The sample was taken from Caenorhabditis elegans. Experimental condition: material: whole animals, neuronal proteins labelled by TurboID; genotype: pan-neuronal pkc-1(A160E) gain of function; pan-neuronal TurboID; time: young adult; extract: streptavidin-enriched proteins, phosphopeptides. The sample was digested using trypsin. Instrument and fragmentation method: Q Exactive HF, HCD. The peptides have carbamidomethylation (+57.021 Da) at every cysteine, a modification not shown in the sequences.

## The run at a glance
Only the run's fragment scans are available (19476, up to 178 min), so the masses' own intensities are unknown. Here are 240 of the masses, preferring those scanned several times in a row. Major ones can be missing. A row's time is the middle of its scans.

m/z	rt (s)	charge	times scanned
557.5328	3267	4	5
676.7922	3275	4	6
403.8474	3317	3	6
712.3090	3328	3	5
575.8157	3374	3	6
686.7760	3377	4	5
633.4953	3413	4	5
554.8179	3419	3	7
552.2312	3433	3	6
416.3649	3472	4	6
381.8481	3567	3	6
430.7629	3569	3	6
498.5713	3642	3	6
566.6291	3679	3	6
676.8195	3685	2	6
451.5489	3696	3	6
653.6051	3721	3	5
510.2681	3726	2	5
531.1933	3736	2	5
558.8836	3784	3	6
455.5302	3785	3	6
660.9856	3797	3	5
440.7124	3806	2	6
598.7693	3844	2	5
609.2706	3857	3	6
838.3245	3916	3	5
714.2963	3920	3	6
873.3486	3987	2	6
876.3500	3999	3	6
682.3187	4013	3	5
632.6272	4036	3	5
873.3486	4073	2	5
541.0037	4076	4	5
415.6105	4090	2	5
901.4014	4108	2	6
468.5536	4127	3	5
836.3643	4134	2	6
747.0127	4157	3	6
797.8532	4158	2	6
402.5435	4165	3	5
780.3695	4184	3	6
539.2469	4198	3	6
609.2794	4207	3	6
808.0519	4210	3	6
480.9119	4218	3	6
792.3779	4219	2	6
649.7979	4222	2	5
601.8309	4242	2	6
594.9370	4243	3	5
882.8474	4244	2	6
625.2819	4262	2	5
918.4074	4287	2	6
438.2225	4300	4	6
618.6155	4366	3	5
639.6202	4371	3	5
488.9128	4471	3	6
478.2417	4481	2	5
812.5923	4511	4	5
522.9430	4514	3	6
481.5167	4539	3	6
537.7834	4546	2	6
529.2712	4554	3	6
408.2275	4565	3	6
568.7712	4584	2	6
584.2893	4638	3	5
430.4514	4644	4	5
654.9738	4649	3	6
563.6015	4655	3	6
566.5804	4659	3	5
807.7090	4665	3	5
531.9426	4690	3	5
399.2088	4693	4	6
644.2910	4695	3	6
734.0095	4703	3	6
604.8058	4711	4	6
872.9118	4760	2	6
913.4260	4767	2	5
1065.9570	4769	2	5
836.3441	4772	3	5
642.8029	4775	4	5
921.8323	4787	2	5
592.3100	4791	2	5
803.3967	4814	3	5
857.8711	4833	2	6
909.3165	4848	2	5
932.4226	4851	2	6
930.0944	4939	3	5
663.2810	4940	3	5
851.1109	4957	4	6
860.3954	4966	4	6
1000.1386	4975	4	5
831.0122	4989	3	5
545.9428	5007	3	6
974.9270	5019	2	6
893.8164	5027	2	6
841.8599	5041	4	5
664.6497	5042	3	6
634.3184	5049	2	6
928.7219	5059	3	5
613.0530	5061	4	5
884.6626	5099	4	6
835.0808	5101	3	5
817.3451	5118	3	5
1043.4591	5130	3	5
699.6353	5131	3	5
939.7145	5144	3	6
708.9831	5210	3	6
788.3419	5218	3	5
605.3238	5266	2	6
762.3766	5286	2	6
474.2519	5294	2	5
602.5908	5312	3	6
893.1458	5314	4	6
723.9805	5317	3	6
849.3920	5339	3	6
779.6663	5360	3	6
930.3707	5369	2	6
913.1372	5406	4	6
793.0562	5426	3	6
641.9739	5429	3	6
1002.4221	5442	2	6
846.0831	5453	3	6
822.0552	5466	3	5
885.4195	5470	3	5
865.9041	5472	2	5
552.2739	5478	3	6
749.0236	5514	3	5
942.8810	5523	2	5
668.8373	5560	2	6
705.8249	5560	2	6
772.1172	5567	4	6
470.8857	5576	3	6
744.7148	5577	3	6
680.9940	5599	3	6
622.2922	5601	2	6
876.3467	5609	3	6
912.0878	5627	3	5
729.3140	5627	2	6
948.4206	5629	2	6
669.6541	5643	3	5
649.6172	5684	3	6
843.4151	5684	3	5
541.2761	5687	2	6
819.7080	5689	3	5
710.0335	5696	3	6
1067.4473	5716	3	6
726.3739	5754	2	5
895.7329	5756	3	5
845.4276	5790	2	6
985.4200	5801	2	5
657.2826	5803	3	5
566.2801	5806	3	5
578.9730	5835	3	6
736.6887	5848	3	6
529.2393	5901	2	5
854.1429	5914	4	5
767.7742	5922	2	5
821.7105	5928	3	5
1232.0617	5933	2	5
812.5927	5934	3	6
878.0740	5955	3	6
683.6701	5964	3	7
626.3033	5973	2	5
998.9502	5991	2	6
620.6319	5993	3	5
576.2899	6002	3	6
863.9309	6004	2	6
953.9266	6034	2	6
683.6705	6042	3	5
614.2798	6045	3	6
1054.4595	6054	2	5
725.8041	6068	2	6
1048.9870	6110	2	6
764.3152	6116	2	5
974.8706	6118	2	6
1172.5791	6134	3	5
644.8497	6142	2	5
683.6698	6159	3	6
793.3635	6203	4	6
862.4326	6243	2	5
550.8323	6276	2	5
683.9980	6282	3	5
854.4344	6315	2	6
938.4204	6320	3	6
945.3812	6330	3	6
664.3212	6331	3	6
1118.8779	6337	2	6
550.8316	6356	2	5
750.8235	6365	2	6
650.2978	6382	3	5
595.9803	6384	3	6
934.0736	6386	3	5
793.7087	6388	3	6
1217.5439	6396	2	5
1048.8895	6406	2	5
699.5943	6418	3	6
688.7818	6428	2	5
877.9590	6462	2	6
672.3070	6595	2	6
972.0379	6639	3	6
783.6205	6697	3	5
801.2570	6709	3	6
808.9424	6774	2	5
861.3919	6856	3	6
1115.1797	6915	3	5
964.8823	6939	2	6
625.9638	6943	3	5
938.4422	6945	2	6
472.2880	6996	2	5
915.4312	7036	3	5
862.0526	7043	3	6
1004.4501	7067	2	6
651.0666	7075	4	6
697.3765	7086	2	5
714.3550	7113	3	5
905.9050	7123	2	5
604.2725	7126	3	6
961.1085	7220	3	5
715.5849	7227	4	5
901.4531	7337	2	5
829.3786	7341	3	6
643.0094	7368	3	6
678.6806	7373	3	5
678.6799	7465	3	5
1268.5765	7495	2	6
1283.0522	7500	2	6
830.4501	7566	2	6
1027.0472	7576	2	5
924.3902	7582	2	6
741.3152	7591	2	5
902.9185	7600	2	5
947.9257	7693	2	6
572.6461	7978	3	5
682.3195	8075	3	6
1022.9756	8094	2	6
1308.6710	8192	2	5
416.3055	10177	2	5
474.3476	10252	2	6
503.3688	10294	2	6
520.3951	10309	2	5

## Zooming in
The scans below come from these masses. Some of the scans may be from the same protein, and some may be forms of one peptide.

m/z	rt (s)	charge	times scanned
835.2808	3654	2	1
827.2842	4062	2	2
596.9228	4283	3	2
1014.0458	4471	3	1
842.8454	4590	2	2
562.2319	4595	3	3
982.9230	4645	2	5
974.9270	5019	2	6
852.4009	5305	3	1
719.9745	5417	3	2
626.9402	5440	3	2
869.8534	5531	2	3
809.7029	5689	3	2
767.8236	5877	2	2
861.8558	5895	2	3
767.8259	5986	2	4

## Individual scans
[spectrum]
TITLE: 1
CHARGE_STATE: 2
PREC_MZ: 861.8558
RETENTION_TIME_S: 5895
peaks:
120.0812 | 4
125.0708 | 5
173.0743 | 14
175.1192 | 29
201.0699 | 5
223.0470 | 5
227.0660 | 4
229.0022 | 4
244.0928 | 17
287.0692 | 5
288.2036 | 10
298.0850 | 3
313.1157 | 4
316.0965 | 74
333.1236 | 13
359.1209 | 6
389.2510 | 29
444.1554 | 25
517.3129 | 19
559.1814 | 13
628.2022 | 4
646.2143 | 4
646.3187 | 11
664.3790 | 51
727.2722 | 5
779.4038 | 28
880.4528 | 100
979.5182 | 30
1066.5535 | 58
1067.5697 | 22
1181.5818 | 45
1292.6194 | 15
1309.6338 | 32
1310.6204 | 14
Sequences that fit:
1. S(+79.97)MDQDSVTDFQTIR (0.99)
Protein: Patronin (microtubule-binding protein) homolog (ptrn-1, U4PAZ9)
Fragment matches: 175.1192 = y1, 288.2036 = y2, 389.2510 = y3, 517.3129 = y4, 664.3790 = y5, 779.4038 = y6, 880.4528 = y7, 979.5182 = y8, 1066.5535 = y9, 1181.5818 = y10, 1309.6338 = y11, 1292.6194 = y11-NH3, 646.3187 = y11-H2O 2+, 201.0699 = b2-H3PO4, 316.0965 = b3-H3PO4, 444.1554 = b4-H3PO4, 559.1814 = b5-H3PO4, 646.2143 = b6-H3PO4, 244.0928 = int DQ, 359.1209 = int DQD, 120.0812 = imm F

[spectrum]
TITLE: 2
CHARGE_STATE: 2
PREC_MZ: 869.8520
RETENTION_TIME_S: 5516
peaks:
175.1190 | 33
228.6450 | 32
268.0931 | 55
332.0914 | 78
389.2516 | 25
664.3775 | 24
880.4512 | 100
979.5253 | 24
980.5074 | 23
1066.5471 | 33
Compared with scan 1, this peptide measures about 15.99 Da heavier. The peaks in common include that scan's y1, y3, y5, y7, y8 and y9.
Sequences that fit:
1. S(+79.97)M(+15.99)DQDSVTDFQTIR (0.98)
Protein: Patronin (microtubule-binding protein) homolog (ptrn-1, U4PAZ9)
Fragment matches: 175.1190 = y1, 389.2516 = y3, 664.3775 = y5, 880.4512 = y7, 979.5253 = y8, 1066.5471 = y9, 332.0914 = b3-H3PO4

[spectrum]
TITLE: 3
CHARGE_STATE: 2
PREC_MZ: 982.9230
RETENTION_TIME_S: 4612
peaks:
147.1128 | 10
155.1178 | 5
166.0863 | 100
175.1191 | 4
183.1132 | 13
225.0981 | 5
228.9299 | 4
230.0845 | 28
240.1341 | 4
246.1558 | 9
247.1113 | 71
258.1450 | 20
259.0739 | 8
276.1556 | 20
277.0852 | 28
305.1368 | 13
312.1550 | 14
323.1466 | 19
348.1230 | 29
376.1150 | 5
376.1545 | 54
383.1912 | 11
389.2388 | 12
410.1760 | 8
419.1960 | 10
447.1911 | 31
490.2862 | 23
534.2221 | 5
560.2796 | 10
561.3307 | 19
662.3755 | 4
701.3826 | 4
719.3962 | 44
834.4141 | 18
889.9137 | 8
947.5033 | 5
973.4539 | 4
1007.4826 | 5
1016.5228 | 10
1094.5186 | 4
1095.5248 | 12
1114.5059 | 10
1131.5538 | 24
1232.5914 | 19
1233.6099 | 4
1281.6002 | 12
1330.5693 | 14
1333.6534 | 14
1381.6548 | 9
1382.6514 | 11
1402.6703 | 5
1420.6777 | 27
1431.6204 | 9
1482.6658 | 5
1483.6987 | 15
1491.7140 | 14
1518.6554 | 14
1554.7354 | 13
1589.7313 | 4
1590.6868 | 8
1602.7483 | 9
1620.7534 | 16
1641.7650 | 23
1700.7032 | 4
Sequences that fit:
1. VM(+15.99)EASTTDS(+79.97)LDGTATIEK (0.99)
Protein: AO13 ankyrin (unc-44, Q17343)
Fragment matches: 147.1128 = y1, 276.1556 = y2, 389.2388 = y3, 490.2862 = y4, 561.3307 = y5, 662.3755 = y6, 719.3962 = y7, 834.4141 = y8, 947.5033 = y9, 1114.5059 = y10, 1330.5693 = y12, 1431.6204 = y13, 1518.6554 = y14, 247.1113 = b2, 376.1545 = b3, 447.1911 = b4, 534.2221 = b5, 258.1450 = y2-H2O, 701.3826 = y7-H2O, 1016.5228 = y10-H3PO4, 1131.5538 = y11-H3PO4, 1232.5914 = y12-H3PO4, 1333.6534 = y13-H3PO4, 1420.6777 = y14-H3PO4, 1491.7140 = y15-H3PO4, 1620.7534 = y16-H3PO4, 183.1132 = b2-CH4SO, 312.1550 = b3-CH4SO, 383.1912 = b4-CH4SO, 419.1960 = a4, 259.0739 = int M(+15.99)E-H2O, 277.0852 = int M(+15.99)E, 348.1230 = int M(+15.99)EA

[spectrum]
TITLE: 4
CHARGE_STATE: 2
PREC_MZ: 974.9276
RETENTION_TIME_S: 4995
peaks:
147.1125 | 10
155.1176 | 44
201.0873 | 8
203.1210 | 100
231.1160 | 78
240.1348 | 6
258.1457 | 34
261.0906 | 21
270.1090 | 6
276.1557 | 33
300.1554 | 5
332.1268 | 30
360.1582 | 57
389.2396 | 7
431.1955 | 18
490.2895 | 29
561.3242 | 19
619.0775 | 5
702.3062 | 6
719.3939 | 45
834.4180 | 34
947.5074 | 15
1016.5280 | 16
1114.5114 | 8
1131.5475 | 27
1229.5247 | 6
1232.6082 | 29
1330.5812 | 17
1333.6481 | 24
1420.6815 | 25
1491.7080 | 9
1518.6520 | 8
Against scan 3, the neutral mass is about 15.99 Da lighter. Shared peaks include that scan's y4, y5, y7, y8, y9, y10, y12 and y14. Moved by the same mass: that scan's b2 to 231.1160, b3 to 360.1582, b4 to 431.1955.
Sequences that fit:
1. VMEASTTDS(+79.97)LDGTATIEK (0.99)
Protein: AO13 ankyrin (unc-44, Q17343)
Fragment matches: 147.1125 = y1, 276.1557 = y2, 389.2396 = y3, 490.2895 = y4, 561.3242 = y5, 719.3939 = y7, 834.4180 = y8, 947.5074 = y9, 1114.5114 = y10, 1229.5247 = y11, 1330.5812 = y12, 1518.6520 = y14, 231.1160 = b2, 360.1582 = b3, 431.1955 = b4, 258.1457 = y2-H2O, 1016.5280 = y10-H3PO4, 1131.5475 = y11-H3PO4, 1232.6082 = y12-H3PO4, 1333.6481 = y13-H3PO4, 1420.6815 = y14-H3PO4, 1491.7080 = y15-H3PO4, 702.3062 = b7-H2O, 203.1210 = a2, 201.0873 = int EA, 261.0906 = int ME, 332.1268 = int MEA

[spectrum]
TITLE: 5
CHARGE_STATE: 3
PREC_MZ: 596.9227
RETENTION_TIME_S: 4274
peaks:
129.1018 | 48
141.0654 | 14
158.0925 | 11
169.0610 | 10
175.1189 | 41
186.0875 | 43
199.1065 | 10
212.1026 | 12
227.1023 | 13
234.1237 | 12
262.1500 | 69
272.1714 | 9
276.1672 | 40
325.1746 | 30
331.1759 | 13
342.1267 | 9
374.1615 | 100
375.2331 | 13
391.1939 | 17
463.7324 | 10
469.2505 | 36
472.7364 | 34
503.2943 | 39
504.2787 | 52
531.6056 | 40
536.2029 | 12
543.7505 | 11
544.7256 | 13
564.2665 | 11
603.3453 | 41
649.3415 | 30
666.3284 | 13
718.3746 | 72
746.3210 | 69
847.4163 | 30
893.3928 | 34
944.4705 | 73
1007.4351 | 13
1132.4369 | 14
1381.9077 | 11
Sequences that fit:
1. KDRS(+79.97)PT(+79.97)PEDVIESR (0.99)
Protein: Nipped-B-like protein scc-2 (scc-2, Q95XZ5)
Fragment matches: 175.1189 = y1, 262.1500 = y2, 391.1939 = y3, 504.2787 = y4, 603.3453 = y5, 718.3746 = y6, 847.4163 = y7, 944.4705 = y8, 472.7364 = y8 2+, 536.2029 = b8 2+, 158.0925 = y1-NH3, 463.7324 = y8-H2O 2+, 227.1023 = b2-NH3, 469.2505 = b4-H3PO4, 544.7256 = b9-H3PO4 2+, 564.2665 = precursor-H3PO4 3+

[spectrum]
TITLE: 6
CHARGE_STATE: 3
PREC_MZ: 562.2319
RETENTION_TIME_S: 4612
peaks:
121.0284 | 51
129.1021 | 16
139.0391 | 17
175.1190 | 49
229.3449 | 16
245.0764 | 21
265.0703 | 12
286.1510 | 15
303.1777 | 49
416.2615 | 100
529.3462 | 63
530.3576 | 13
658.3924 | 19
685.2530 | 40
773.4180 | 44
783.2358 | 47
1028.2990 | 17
Sequences that fit:
1. GRGS(+79.97)DDDEDELLQR (0.99)
Protein: Nipped-B-like protein scc-2 (scc-2, Q95XZ5)
Fragment matches: 175.1190 = y1, 303.1777 = y2, 416.2615 = y3, 529.3462 = y4, 658.3924 = y5, 773.4180 = y6, 783.2358 = b7, 286.1510 = y2-NH3, 685.2530 = b7-H3PO4, 245.0764 = int DE

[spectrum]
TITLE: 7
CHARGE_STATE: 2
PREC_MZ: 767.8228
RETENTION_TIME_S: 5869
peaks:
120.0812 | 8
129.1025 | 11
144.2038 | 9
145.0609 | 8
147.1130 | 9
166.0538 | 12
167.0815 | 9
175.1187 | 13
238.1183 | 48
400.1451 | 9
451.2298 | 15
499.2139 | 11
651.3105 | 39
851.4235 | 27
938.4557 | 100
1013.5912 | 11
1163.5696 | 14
Sequences that fit:
1. SGEGS(+79.97)VSSLAEFER (0.98)
Protein: AO13 ankyrin (unc-44, Q17343)
Fragment matches: 175.1187 = y1, 451.2298 = y3, 651.3105 = y5, 851.4235 = y7, 938.4557 = y8, 145.0609 = b2, 1163.5696 = y11-H3PO4, 400.1451 = b5-H3PO4, 499.2139 = b6-H3PO4, 120.0812 = imm F

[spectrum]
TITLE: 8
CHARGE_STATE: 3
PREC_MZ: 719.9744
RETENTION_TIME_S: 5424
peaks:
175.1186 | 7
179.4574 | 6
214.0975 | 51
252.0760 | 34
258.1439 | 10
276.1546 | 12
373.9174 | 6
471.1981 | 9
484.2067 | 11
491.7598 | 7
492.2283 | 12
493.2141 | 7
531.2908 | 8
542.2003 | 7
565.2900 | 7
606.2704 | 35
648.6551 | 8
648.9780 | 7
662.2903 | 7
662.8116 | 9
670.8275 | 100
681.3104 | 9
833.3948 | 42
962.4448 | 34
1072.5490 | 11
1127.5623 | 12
Sequences that fit:
1. KTS(+79.97)RTS(+79.97)FDLENLNSEEK (0.20)
2. KT(+79.97)SRTS(+79.97)FDLENLNSEEK (0.20)
3. KT(+79.97)S(+79.97)RTSFDLENLNSEEK (0.15)
4. KTSRT(+79.97)S(+79.97)FDLENLNSEEK (0.10)
Localization is not certain.
Protein: Transmembrane protein 144 homolog (CELE_W02D3.4, O01810), if the peptide is right
Fragment matches, taking the likeliest candidate: 276.1546 = y2, 492.2283 = y4, 606.2704 = y5, 833.3948 = y7, 962.4448 = y8, 542.2003 = b8 2+, 258.1439 = y2-H2O, 493.2141 = b8-H3PO4 2+

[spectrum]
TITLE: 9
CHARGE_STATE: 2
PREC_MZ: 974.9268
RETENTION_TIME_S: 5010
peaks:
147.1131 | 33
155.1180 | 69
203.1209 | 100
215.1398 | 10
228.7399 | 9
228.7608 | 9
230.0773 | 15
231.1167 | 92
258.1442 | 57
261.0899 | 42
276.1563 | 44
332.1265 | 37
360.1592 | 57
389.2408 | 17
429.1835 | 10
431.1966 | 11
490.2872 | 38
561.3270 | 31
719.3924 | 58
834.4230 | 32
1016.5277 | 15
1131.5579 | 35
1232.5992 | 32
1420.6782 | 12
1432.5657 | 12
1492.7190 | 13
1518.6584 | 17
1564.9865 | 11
The same precursor as scan 4 and at about the same time. Recurring here: scan 4's y1, y2, y3, y4, y5, y7, y8 and y14.
Sequences that fit:
1. VMEASTTDS(+79.97)LDGTATIEK (0.99)
Protein: AO13 ankyrin (unc-44, Q17343)
Fragment matches: 147.1131 = y1, 276.1563 = y2, 389.2408 = y3, 490.2872 = y4, 561.3270 = y5, 719.3924 = y7, 834.4230 = y8, 1518.6584 = y14, 231.1167 = b2, 360.1592 = b3, 431.1966 = b4, 258.1442 = y2-H2O, 1016.5277 = y10-H3PO4, 1131.5579 = y11-H3PO4, 1232.5992 = y12-H3PO4, 1420.6782 = y14-H3PO4, 203.1209 = a2, 215.1398 = int TI, 261.0899 = int ME, 332.1265 = int MEA

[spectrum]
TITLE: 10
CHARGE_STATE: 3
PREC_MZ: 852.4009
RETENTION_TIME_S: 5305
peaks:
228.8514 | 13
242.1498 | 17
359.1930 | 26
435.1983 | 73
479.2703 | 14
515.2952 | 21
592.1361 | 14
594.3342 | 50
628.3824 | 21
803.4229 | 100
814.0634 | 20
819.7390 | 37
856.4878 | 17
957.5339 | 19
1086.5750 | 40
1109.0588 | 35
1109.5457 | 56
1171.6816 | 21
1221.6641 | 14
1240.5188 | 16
Sequences that fit:
1. KALNTTESS(+79.97)DDGGLETEVLRPDK (0.30)
2. KALNTTES(+79.97)SDDGGLETEVLRPDK (0.25)
3. KALNTT(+79.97)ESSDDGGLETEVLRPDK (0.15)
4. KALNT(+79.97)TESSDDGGLETEVLRPDK (0.15)
Localization is not certain.
Protein: Transmembrane protein 144 homolog (CELE_W02D3.4, O01810)
Fragment matches, taking the likeliest candidate: 359.1930 = y3, 515.2952 = y4, 628.3824 = y5, 856.4878 = y7, 957.5339 = y8, 479.2703 = y8 2+, 1086.5750 = y9, 819.7390 = precursor-H3PO4 3+

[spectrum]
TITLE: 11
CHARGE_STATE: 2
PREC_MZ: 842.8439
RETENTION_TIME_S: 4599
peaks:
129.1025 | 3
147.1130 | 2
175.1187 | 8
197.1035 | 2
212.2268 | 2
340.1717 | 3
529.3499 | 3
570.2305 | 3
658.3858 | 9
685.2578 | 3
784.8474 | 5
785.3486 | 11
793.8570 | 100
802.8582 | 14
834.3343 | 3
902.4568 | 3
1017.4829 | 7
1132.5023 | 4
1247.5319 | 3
Same neutral mass as scan 6, at another charge and at about the same time. Recurring here: scan 6's y1, y4 and y5.
Sequences that fit:
1. GRGS(+79.97)DDDEDELLQR (0.99)
Protein: Nipped-B-like protein scc-2 (scc-2, Q95XZ5)
Fragment matches: 175.1187 = y1, 529.3499 = y4, 658.3858 = y5, 902.4568 = y7, 1017.4829 = y8, 1132.5023 = y9, 1247.5319 = y10, 197.1035 = b2-NH3, 340.1717 = b4-H3PO4, 570.2305 = b6-H3PO4, 685.2578 = b7-H3PO4, 793.8570 = precursor-H3PO4 2+, 834.3343 = precursor-NH3 2+

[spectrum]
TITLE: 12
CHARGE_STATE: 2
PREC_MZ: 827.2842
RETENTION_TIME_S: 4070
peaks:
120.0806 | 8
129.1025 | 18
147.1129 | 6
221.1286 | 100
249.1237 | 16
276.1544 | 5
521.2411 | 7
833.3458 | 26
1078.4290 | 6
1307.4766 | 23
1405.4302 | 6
Sequences that fit:
1. TFDDDEGS(+79.97)GENMEK (0.90)
Protein: Patronin (microtubule-binding protein) homolog (ptrn-1, U4PAZ9)
Fragment matches: 147.1129 = y1, 276.1544 = y2, 521.2411 = y4, 1405.4302 = y12, 249.1237 = b2, 129.1025 = y1-H2O, 833.3458 = y8-H3PO4, 1307.4766 = y12-H3PO4, 221.1286 = a2, 120.0806 = imm F

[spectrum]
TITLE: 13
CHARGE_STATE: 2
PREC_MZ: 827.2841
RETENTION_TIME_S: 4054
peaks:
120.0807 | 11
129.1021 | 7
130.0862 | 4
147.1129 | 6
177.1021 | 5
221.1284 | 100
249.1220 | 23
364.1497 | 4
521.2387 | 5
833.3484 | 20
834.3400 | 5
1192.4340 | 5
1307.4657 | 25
Same precursor as scan 12 and at about the same time. The peaks in common include scan 12's b2, y1 and y4.
Sequences that fit:
1. TFDDDEGS(+79.97)GENMEK (0.90)
Protein: Patronin (microtubule-binding protein) homolog (ptrn-1, U4PAZ9)
Fragment matches: 147.1129 = y1, 521.2387 = y4, 249.1220 = b2, 364.1497 = b3, 129.1021 = y1-H2O, 130.0862 = y1-NH3, 833.3484 = y8-H3PO4, 1192.4340 = y11-H3PO4, 1307.4657 = y12-H3PO4, 221.1284 = a2, 120.0807 = imm F

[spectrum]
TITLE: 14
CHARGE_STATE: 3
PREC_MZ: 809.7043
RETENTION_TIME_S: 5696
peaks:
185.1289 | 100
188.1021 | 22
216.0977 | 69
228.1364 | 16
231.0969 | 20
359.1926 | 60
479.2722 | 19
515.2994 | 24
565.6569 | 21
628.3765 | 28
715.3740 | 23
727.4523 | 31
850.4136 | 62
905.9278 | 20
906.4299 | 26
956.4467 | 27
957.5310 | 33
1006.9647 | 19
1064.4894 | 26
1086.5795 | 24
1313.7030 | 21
Sequences that fit:
1. ALNTTESS(+79.97)DDGGLETEVLRPDK (0.50)
2. ALNTTES(+79.97)SDDGGLETEVLRPDK (0.35)
Localization is not certain.
Protein: Transmembrane protein 144 homolog (CELE_W02D3.4, O01810)
Fragment matches, taking the likeliest candidate: 359.1926 = y3, 515.2994 = y4, 628.3765 = y5, 727.4523 = y6, 957.5310 = y8, 479.2722 = y8 2+, 1086.5795 = y9, 1313.7030 = y12, 185.1289 = b2, 850.4136 = y16-H3PO4 2+, 188.1021 = int NT-CO, 216.0977 = int NT, 228.1364 = int LN, 231.0969 = int TE

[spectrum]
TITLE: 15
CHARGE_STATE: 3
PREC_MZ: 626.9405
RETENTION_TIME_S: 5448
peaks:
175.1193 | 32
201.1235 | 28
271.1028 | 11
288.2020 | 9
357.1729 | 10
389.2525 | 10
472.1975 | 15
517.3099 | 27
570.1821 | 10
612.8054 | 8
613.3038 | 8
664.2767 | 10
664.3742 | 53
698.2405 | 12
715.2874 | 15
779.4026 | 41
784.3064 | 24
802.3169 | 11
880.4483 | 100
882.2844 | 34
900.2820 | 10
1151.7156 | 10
Relative to scan 1, the neutral mass is about 156.10 Da heavier. Recurring here: scan 1's y1, y2, y3, y4, y5, y6 and y7.
Sequences that fit:
1. RS(+79.97)MDQDSVTDFQTIR (0.99)
Protein: Patronin (microtubule-binding protein) homolog (ptrn-1, U4PAZ9)
Fragment matches: 175.1193 = y1, 288.2020 = y2, 389.2525 = y3, 517.3099 = y4, 664.3742 = y5, 779.4026 = y6, 880.4483 = y7, 570.1821 = b4, 698.2405 = b5, 900.2820 = b7, 357.1729 = b3-H3PO4, 472.1975 = b4-H3PO4, 715.2874 = b6-H3PO4, 802.3169 = b7-H3PO4, 882.2844 = b7-H2O, 201.1235 = int VT

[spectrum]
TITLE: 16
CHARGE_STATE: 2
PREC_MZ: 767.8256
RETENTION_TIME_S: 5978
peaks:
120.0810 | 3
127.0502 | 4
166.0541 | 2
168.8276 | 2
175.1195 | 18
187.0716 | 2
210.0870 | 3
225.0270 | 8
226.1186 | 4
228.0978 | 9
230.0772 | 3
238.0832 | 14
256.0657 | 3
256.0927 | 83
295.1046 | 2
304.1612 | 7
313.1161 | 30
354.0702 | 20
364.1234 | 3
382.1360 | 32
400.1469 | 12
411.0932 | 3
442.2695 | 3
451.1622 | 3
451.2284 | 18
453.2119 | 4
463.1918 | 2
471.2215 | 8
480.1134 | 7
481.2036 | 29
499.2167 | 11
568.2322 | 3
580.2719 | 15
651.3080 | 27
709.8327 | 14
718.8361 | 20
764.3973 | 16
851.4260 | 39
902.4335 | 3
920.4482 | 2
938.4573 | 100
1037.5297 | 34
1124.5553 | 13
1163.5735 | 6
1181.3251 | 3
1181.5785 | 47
Same precursor as scan 7, but 2 min later. A modification may sit on another residue here, which would move the fragments between the two sites. Shared peaks include scan 7's y1, y3, y5, y7 and y8.
Sequences that fit:
1. S(+79.97)GEGSVSSLAEFER (0.99)
Protein: AO13 ankyrin (unc-44, Q17343)
Fragment matches: 175.1195 = y1, 304.1612 = y2, 451.2284 = y3, 580.2719 = y4, 651.3080 = y5, 764.3973 = y6, 851.4260 = y7, 938.4573 = y8, 1037.5297 = y9, 1124.5553 = y10, 1181.5785 = y11, 225.0270 = b2, 354.0702 = b3, 411.0932 = b4, 920.4482 = y8-H2O, 1163.5735 = y11-H2O, 127.0502 = b2-H3PO4, 256.0927 = b3-H3PO4, 313.1161 = b4-H3PO4, 400.1469 = b5-H3PO4, 480.1134 = b5-H2O, 499.2167 = b6-H3PO4, 718.8361 = precursor-H3PO4 2+, 187.0716 = int GE, 120.0810 = imm F

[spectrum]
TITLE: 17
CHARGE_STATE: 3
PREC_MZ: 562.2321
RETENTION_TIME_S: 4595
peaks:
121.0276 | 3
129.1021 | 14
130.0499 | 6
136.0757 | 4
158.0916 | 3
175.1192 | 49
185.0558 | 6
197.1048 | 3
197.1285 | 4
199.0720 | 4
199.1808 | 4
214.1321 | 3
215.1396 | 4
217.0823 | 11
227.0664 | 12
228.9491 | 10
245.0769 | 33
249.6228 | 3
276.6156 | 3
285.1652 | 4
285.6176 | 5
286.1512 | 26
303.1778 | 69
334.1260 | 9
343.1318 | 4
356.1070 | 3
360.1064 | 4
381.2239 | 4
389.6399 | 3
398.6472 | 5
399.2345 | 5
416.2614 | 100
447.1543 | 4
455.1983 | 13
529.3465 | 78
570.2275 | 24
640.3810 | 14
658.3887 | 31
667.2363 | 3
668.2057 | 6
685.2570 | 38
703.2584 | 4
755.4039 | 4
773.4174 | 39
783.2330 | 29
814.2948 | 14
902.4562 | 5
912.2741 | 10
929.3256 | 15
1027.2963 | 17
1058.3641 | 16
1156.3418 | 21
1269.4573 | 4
Same precursor as scan 6 and at about the same time. Shared peaks include scan 6's b7, y1, y2, y3, y4, y5 and y6.
Sequences that fit:
1. GRGS(+79.97)DDDEDELLQR (0.99)
Protein: Nipped-B-like protein scc-2 (scc-2, Q95XZ5)
Fragment matches: 175.1192 = y1, 303.1778 = y2, 416.2614 = y3, 529.3465 = y4, 658.3887 = y5, 773.4174 = y6, 902.4562 = y7, 214.1321 = b2, 668.2057 = b6, 783.2330 = b7, 912.2741 = b8, 1027.2963 = b9, 1156.3418 = b10, 158.0916 = y1-NH3, 285.1652 = y2-H2O, 286.1512 = y2-NH3, 399.2345 = y3-NH3, 640.3810 = y5-H2O, 755.4039 = y6-H2O, 197.1048 = b2-NH3, 455.1983 = b5-H3PO4, 570.2275 = b6-H3PO4, 285.6176 = b6-H3PO4 2+, 685.2570 = b7-H3PO4, 343.1318 = b7-H3PO4 2+, 814.2948 = b8-H3PO4, 929.3256 = b9-H3PO4, 1058.3641 = b10-H3PO4, 217.0823 = int DE-CO, 227.0664 = int DE-H2O, 245.0769 = int DE, 360.1064 = int DDE

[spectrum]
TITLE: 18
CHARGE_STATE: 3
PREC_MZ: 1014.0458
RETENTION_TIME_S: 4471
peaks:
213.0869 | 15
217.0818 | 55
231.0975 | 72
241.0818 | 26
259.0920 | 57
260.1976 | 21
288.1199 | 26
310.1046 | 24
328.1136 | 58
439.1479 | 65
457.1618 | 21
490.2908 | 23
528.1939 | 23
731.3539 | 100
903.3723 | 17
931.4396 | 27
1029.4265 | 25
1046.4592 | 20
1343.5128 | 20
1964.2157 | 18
Sequences that fit:
1. EESEAEDM(+15.99)SIRDDDEEDAEGS(+79.97)DTELK (0.85)
Protein: AO13 ankyrin (unc-44, Q17343)
Fragment matches: 260.1976 = y2, 490.2908 = y4, 1029.4265 = y9, 259.0920 = b2, 731.3539 = y7-H3PO4, 931.4396 = y9-H3PO4, 1046.4592 = y10-H3PO4, 903.3723 = y16-H3PO4 2+, 241.0818 = b2-H2O, 328.1136 = b3-H2O, 457.1618 = b4-H2O, 528.1939 = b5-H2O, 231.0975 = a2, 217.0818 = int ES, 288.1199 = int SEA

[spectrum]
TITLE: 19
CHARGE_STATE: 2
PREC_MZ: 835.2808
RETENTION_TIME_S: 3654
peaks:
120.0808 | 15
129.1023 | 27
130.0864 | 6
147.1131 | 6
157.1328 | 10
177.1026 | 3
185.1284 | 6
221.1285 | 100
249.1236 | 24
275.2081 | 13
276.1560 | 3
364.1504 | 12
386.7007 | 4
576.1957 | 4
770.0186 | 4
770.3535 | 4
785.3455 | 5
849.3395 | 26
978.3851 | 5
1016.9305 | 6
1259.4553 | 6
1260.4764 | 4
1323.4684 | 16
Against scan 12, the neutral mass is about 15.99 Da heavier. The peaks in common include scan 12's b2, y1 and y2.
Sequences that fit:
1. TFDDDEGS(+79.97)GENM(+15.99)EK (0.90)
Protein: Patronin (microtubule-binding protein) homolog (ptrn-1, U4PAZ9)
Fragment matches: 147.1131 = y1, 276.1560 = y2, 249.1236 = b2, 364.1504 = b3, 129.1023 = y1-H2O, 130.0864 = y1-NH3, 849.3395 = y8-H3PO4, 978.3851 = y9-H3PO4, 1323.4684 = y12-H3PO4, 576.1957 = b5-H2O, 221.1285 = a2, 120.0808 = imm F

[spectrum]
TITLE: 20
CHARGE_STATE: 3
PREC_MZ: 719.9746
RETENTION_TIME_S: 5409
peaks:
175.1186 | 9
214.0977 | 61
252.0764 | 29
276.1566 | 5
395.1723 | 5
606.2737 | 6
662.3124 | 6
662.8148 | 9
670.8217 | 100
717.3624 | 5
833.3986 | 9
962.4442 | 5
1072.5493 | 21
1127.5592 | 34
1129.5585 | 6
Sequences that fit:
1. KT(+79.97)SRTS(+79.97)FDLENLNSEEK (0.20)
2. KTS(+79.97)RTS(+79.97)FDLENLNSEEK (0.20)
3. KTSRT(+79.97)S(+79.97)FDLENLNSEEK (0.15)
4. KT(+79.97)S(+79.97)RTSFDLENLNSEEK (0.10)
Localization is not certain.
Protein: Transmembrane protein 144 homolog (CELE_W02D3.4, O01810), if the peptide is right
Fragment matches, taking the likeliest candidate: 276.1566 = y2, 606.2737 = y5, 833.3986 = y7, 962.4442 = y8

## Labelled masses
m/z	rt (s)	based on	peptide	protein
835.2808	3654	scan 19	TFDDDEGS(+79.97)GENM(+15.99)EK	ptrn-1
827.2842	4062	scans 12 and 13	TFDDDEGS(+79.97)GENMEK	ptrn-1
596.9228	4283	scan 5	KDRS(+79.97)PT(+79.97)PEDVIESR	scc-2
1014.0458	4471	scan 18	EESEAEDM(+15.99)SIRDDDEEDAEGS(+79.97)DTELK	unc-44
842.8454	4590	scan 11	GRGS(+79.97)DDDEDELLQR	scc-2
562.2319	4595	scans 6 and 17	GRGS(+79.97)DDDEDELLQR	scc-2
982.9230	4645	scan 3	VM(+15.99)EASTTDS(+79.97)LDGTATIEK	unc-44
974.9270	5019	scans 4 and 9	VMEASTTDS(+79.97)LDGTATIEK	unc-44
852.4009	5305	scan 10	KALNTTESS(+79.97)DDGGLETEVLRPDK (site uncertain)	Transmembrane protein 144 homolog (O01810)
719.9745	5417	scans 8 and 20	KT(+79.97)SRTS(+79.97)FDLENLNSEEK (only a guess)	Transmembrane protein 144 homolog (O01810), if the peptide is right
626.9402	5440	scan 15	RS(+79.97)MDQDSVTDFQTIR	ptrn-1
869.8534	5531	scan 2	S(+79.97)M(+15.99)DQDSVTDFQTIR	ptrn-1
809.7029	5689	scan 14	ALNTTESS(+79.97)DDGGLETEVLRPDK (site uncertain)	Transmembrane protein 144 homolog (O01810)
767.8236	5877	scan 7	SGEGS(+79.97)VSSLAEFER	unc-44
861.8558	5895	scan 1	S(+79.97)MDQDSVTDFQTIR	ptrn-1
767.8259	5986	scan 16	S(+79.97)GEGSVSSLAEFER	unc-44

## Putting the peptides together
- Scans 1, 2, 12, 13, 15 and 19: 3 peptides of Patronin (microtubule-binding protein) homolog (ptrn-1, U4PAZ9). These scans cover residues 375-389 and 825-838 of its 1112 residues.
- Scans 3, 4, 7, 9, 16 and 18: 3 peptides of AO13 ankyrin (unc-44, Q17343). These scans cover residues 6713-6726, 6749-6774 and 6846-6863 of its 6994 residues.
- Scans 5, 6, 11 and 17: 2 peptides of Nipped-B-like protein scc-2 (scc-2, Q95XZ5). These scans cover residues 543-556 and 602-615 of its 2176 residues.
- Scans 10 and 14: 2 peptides of Transmembrane protein 144 homolog (CELE_W02D3.4, O01810). These scans cover residues 167-189 of its 355 residues. Scans 8 and 20 may belong here too.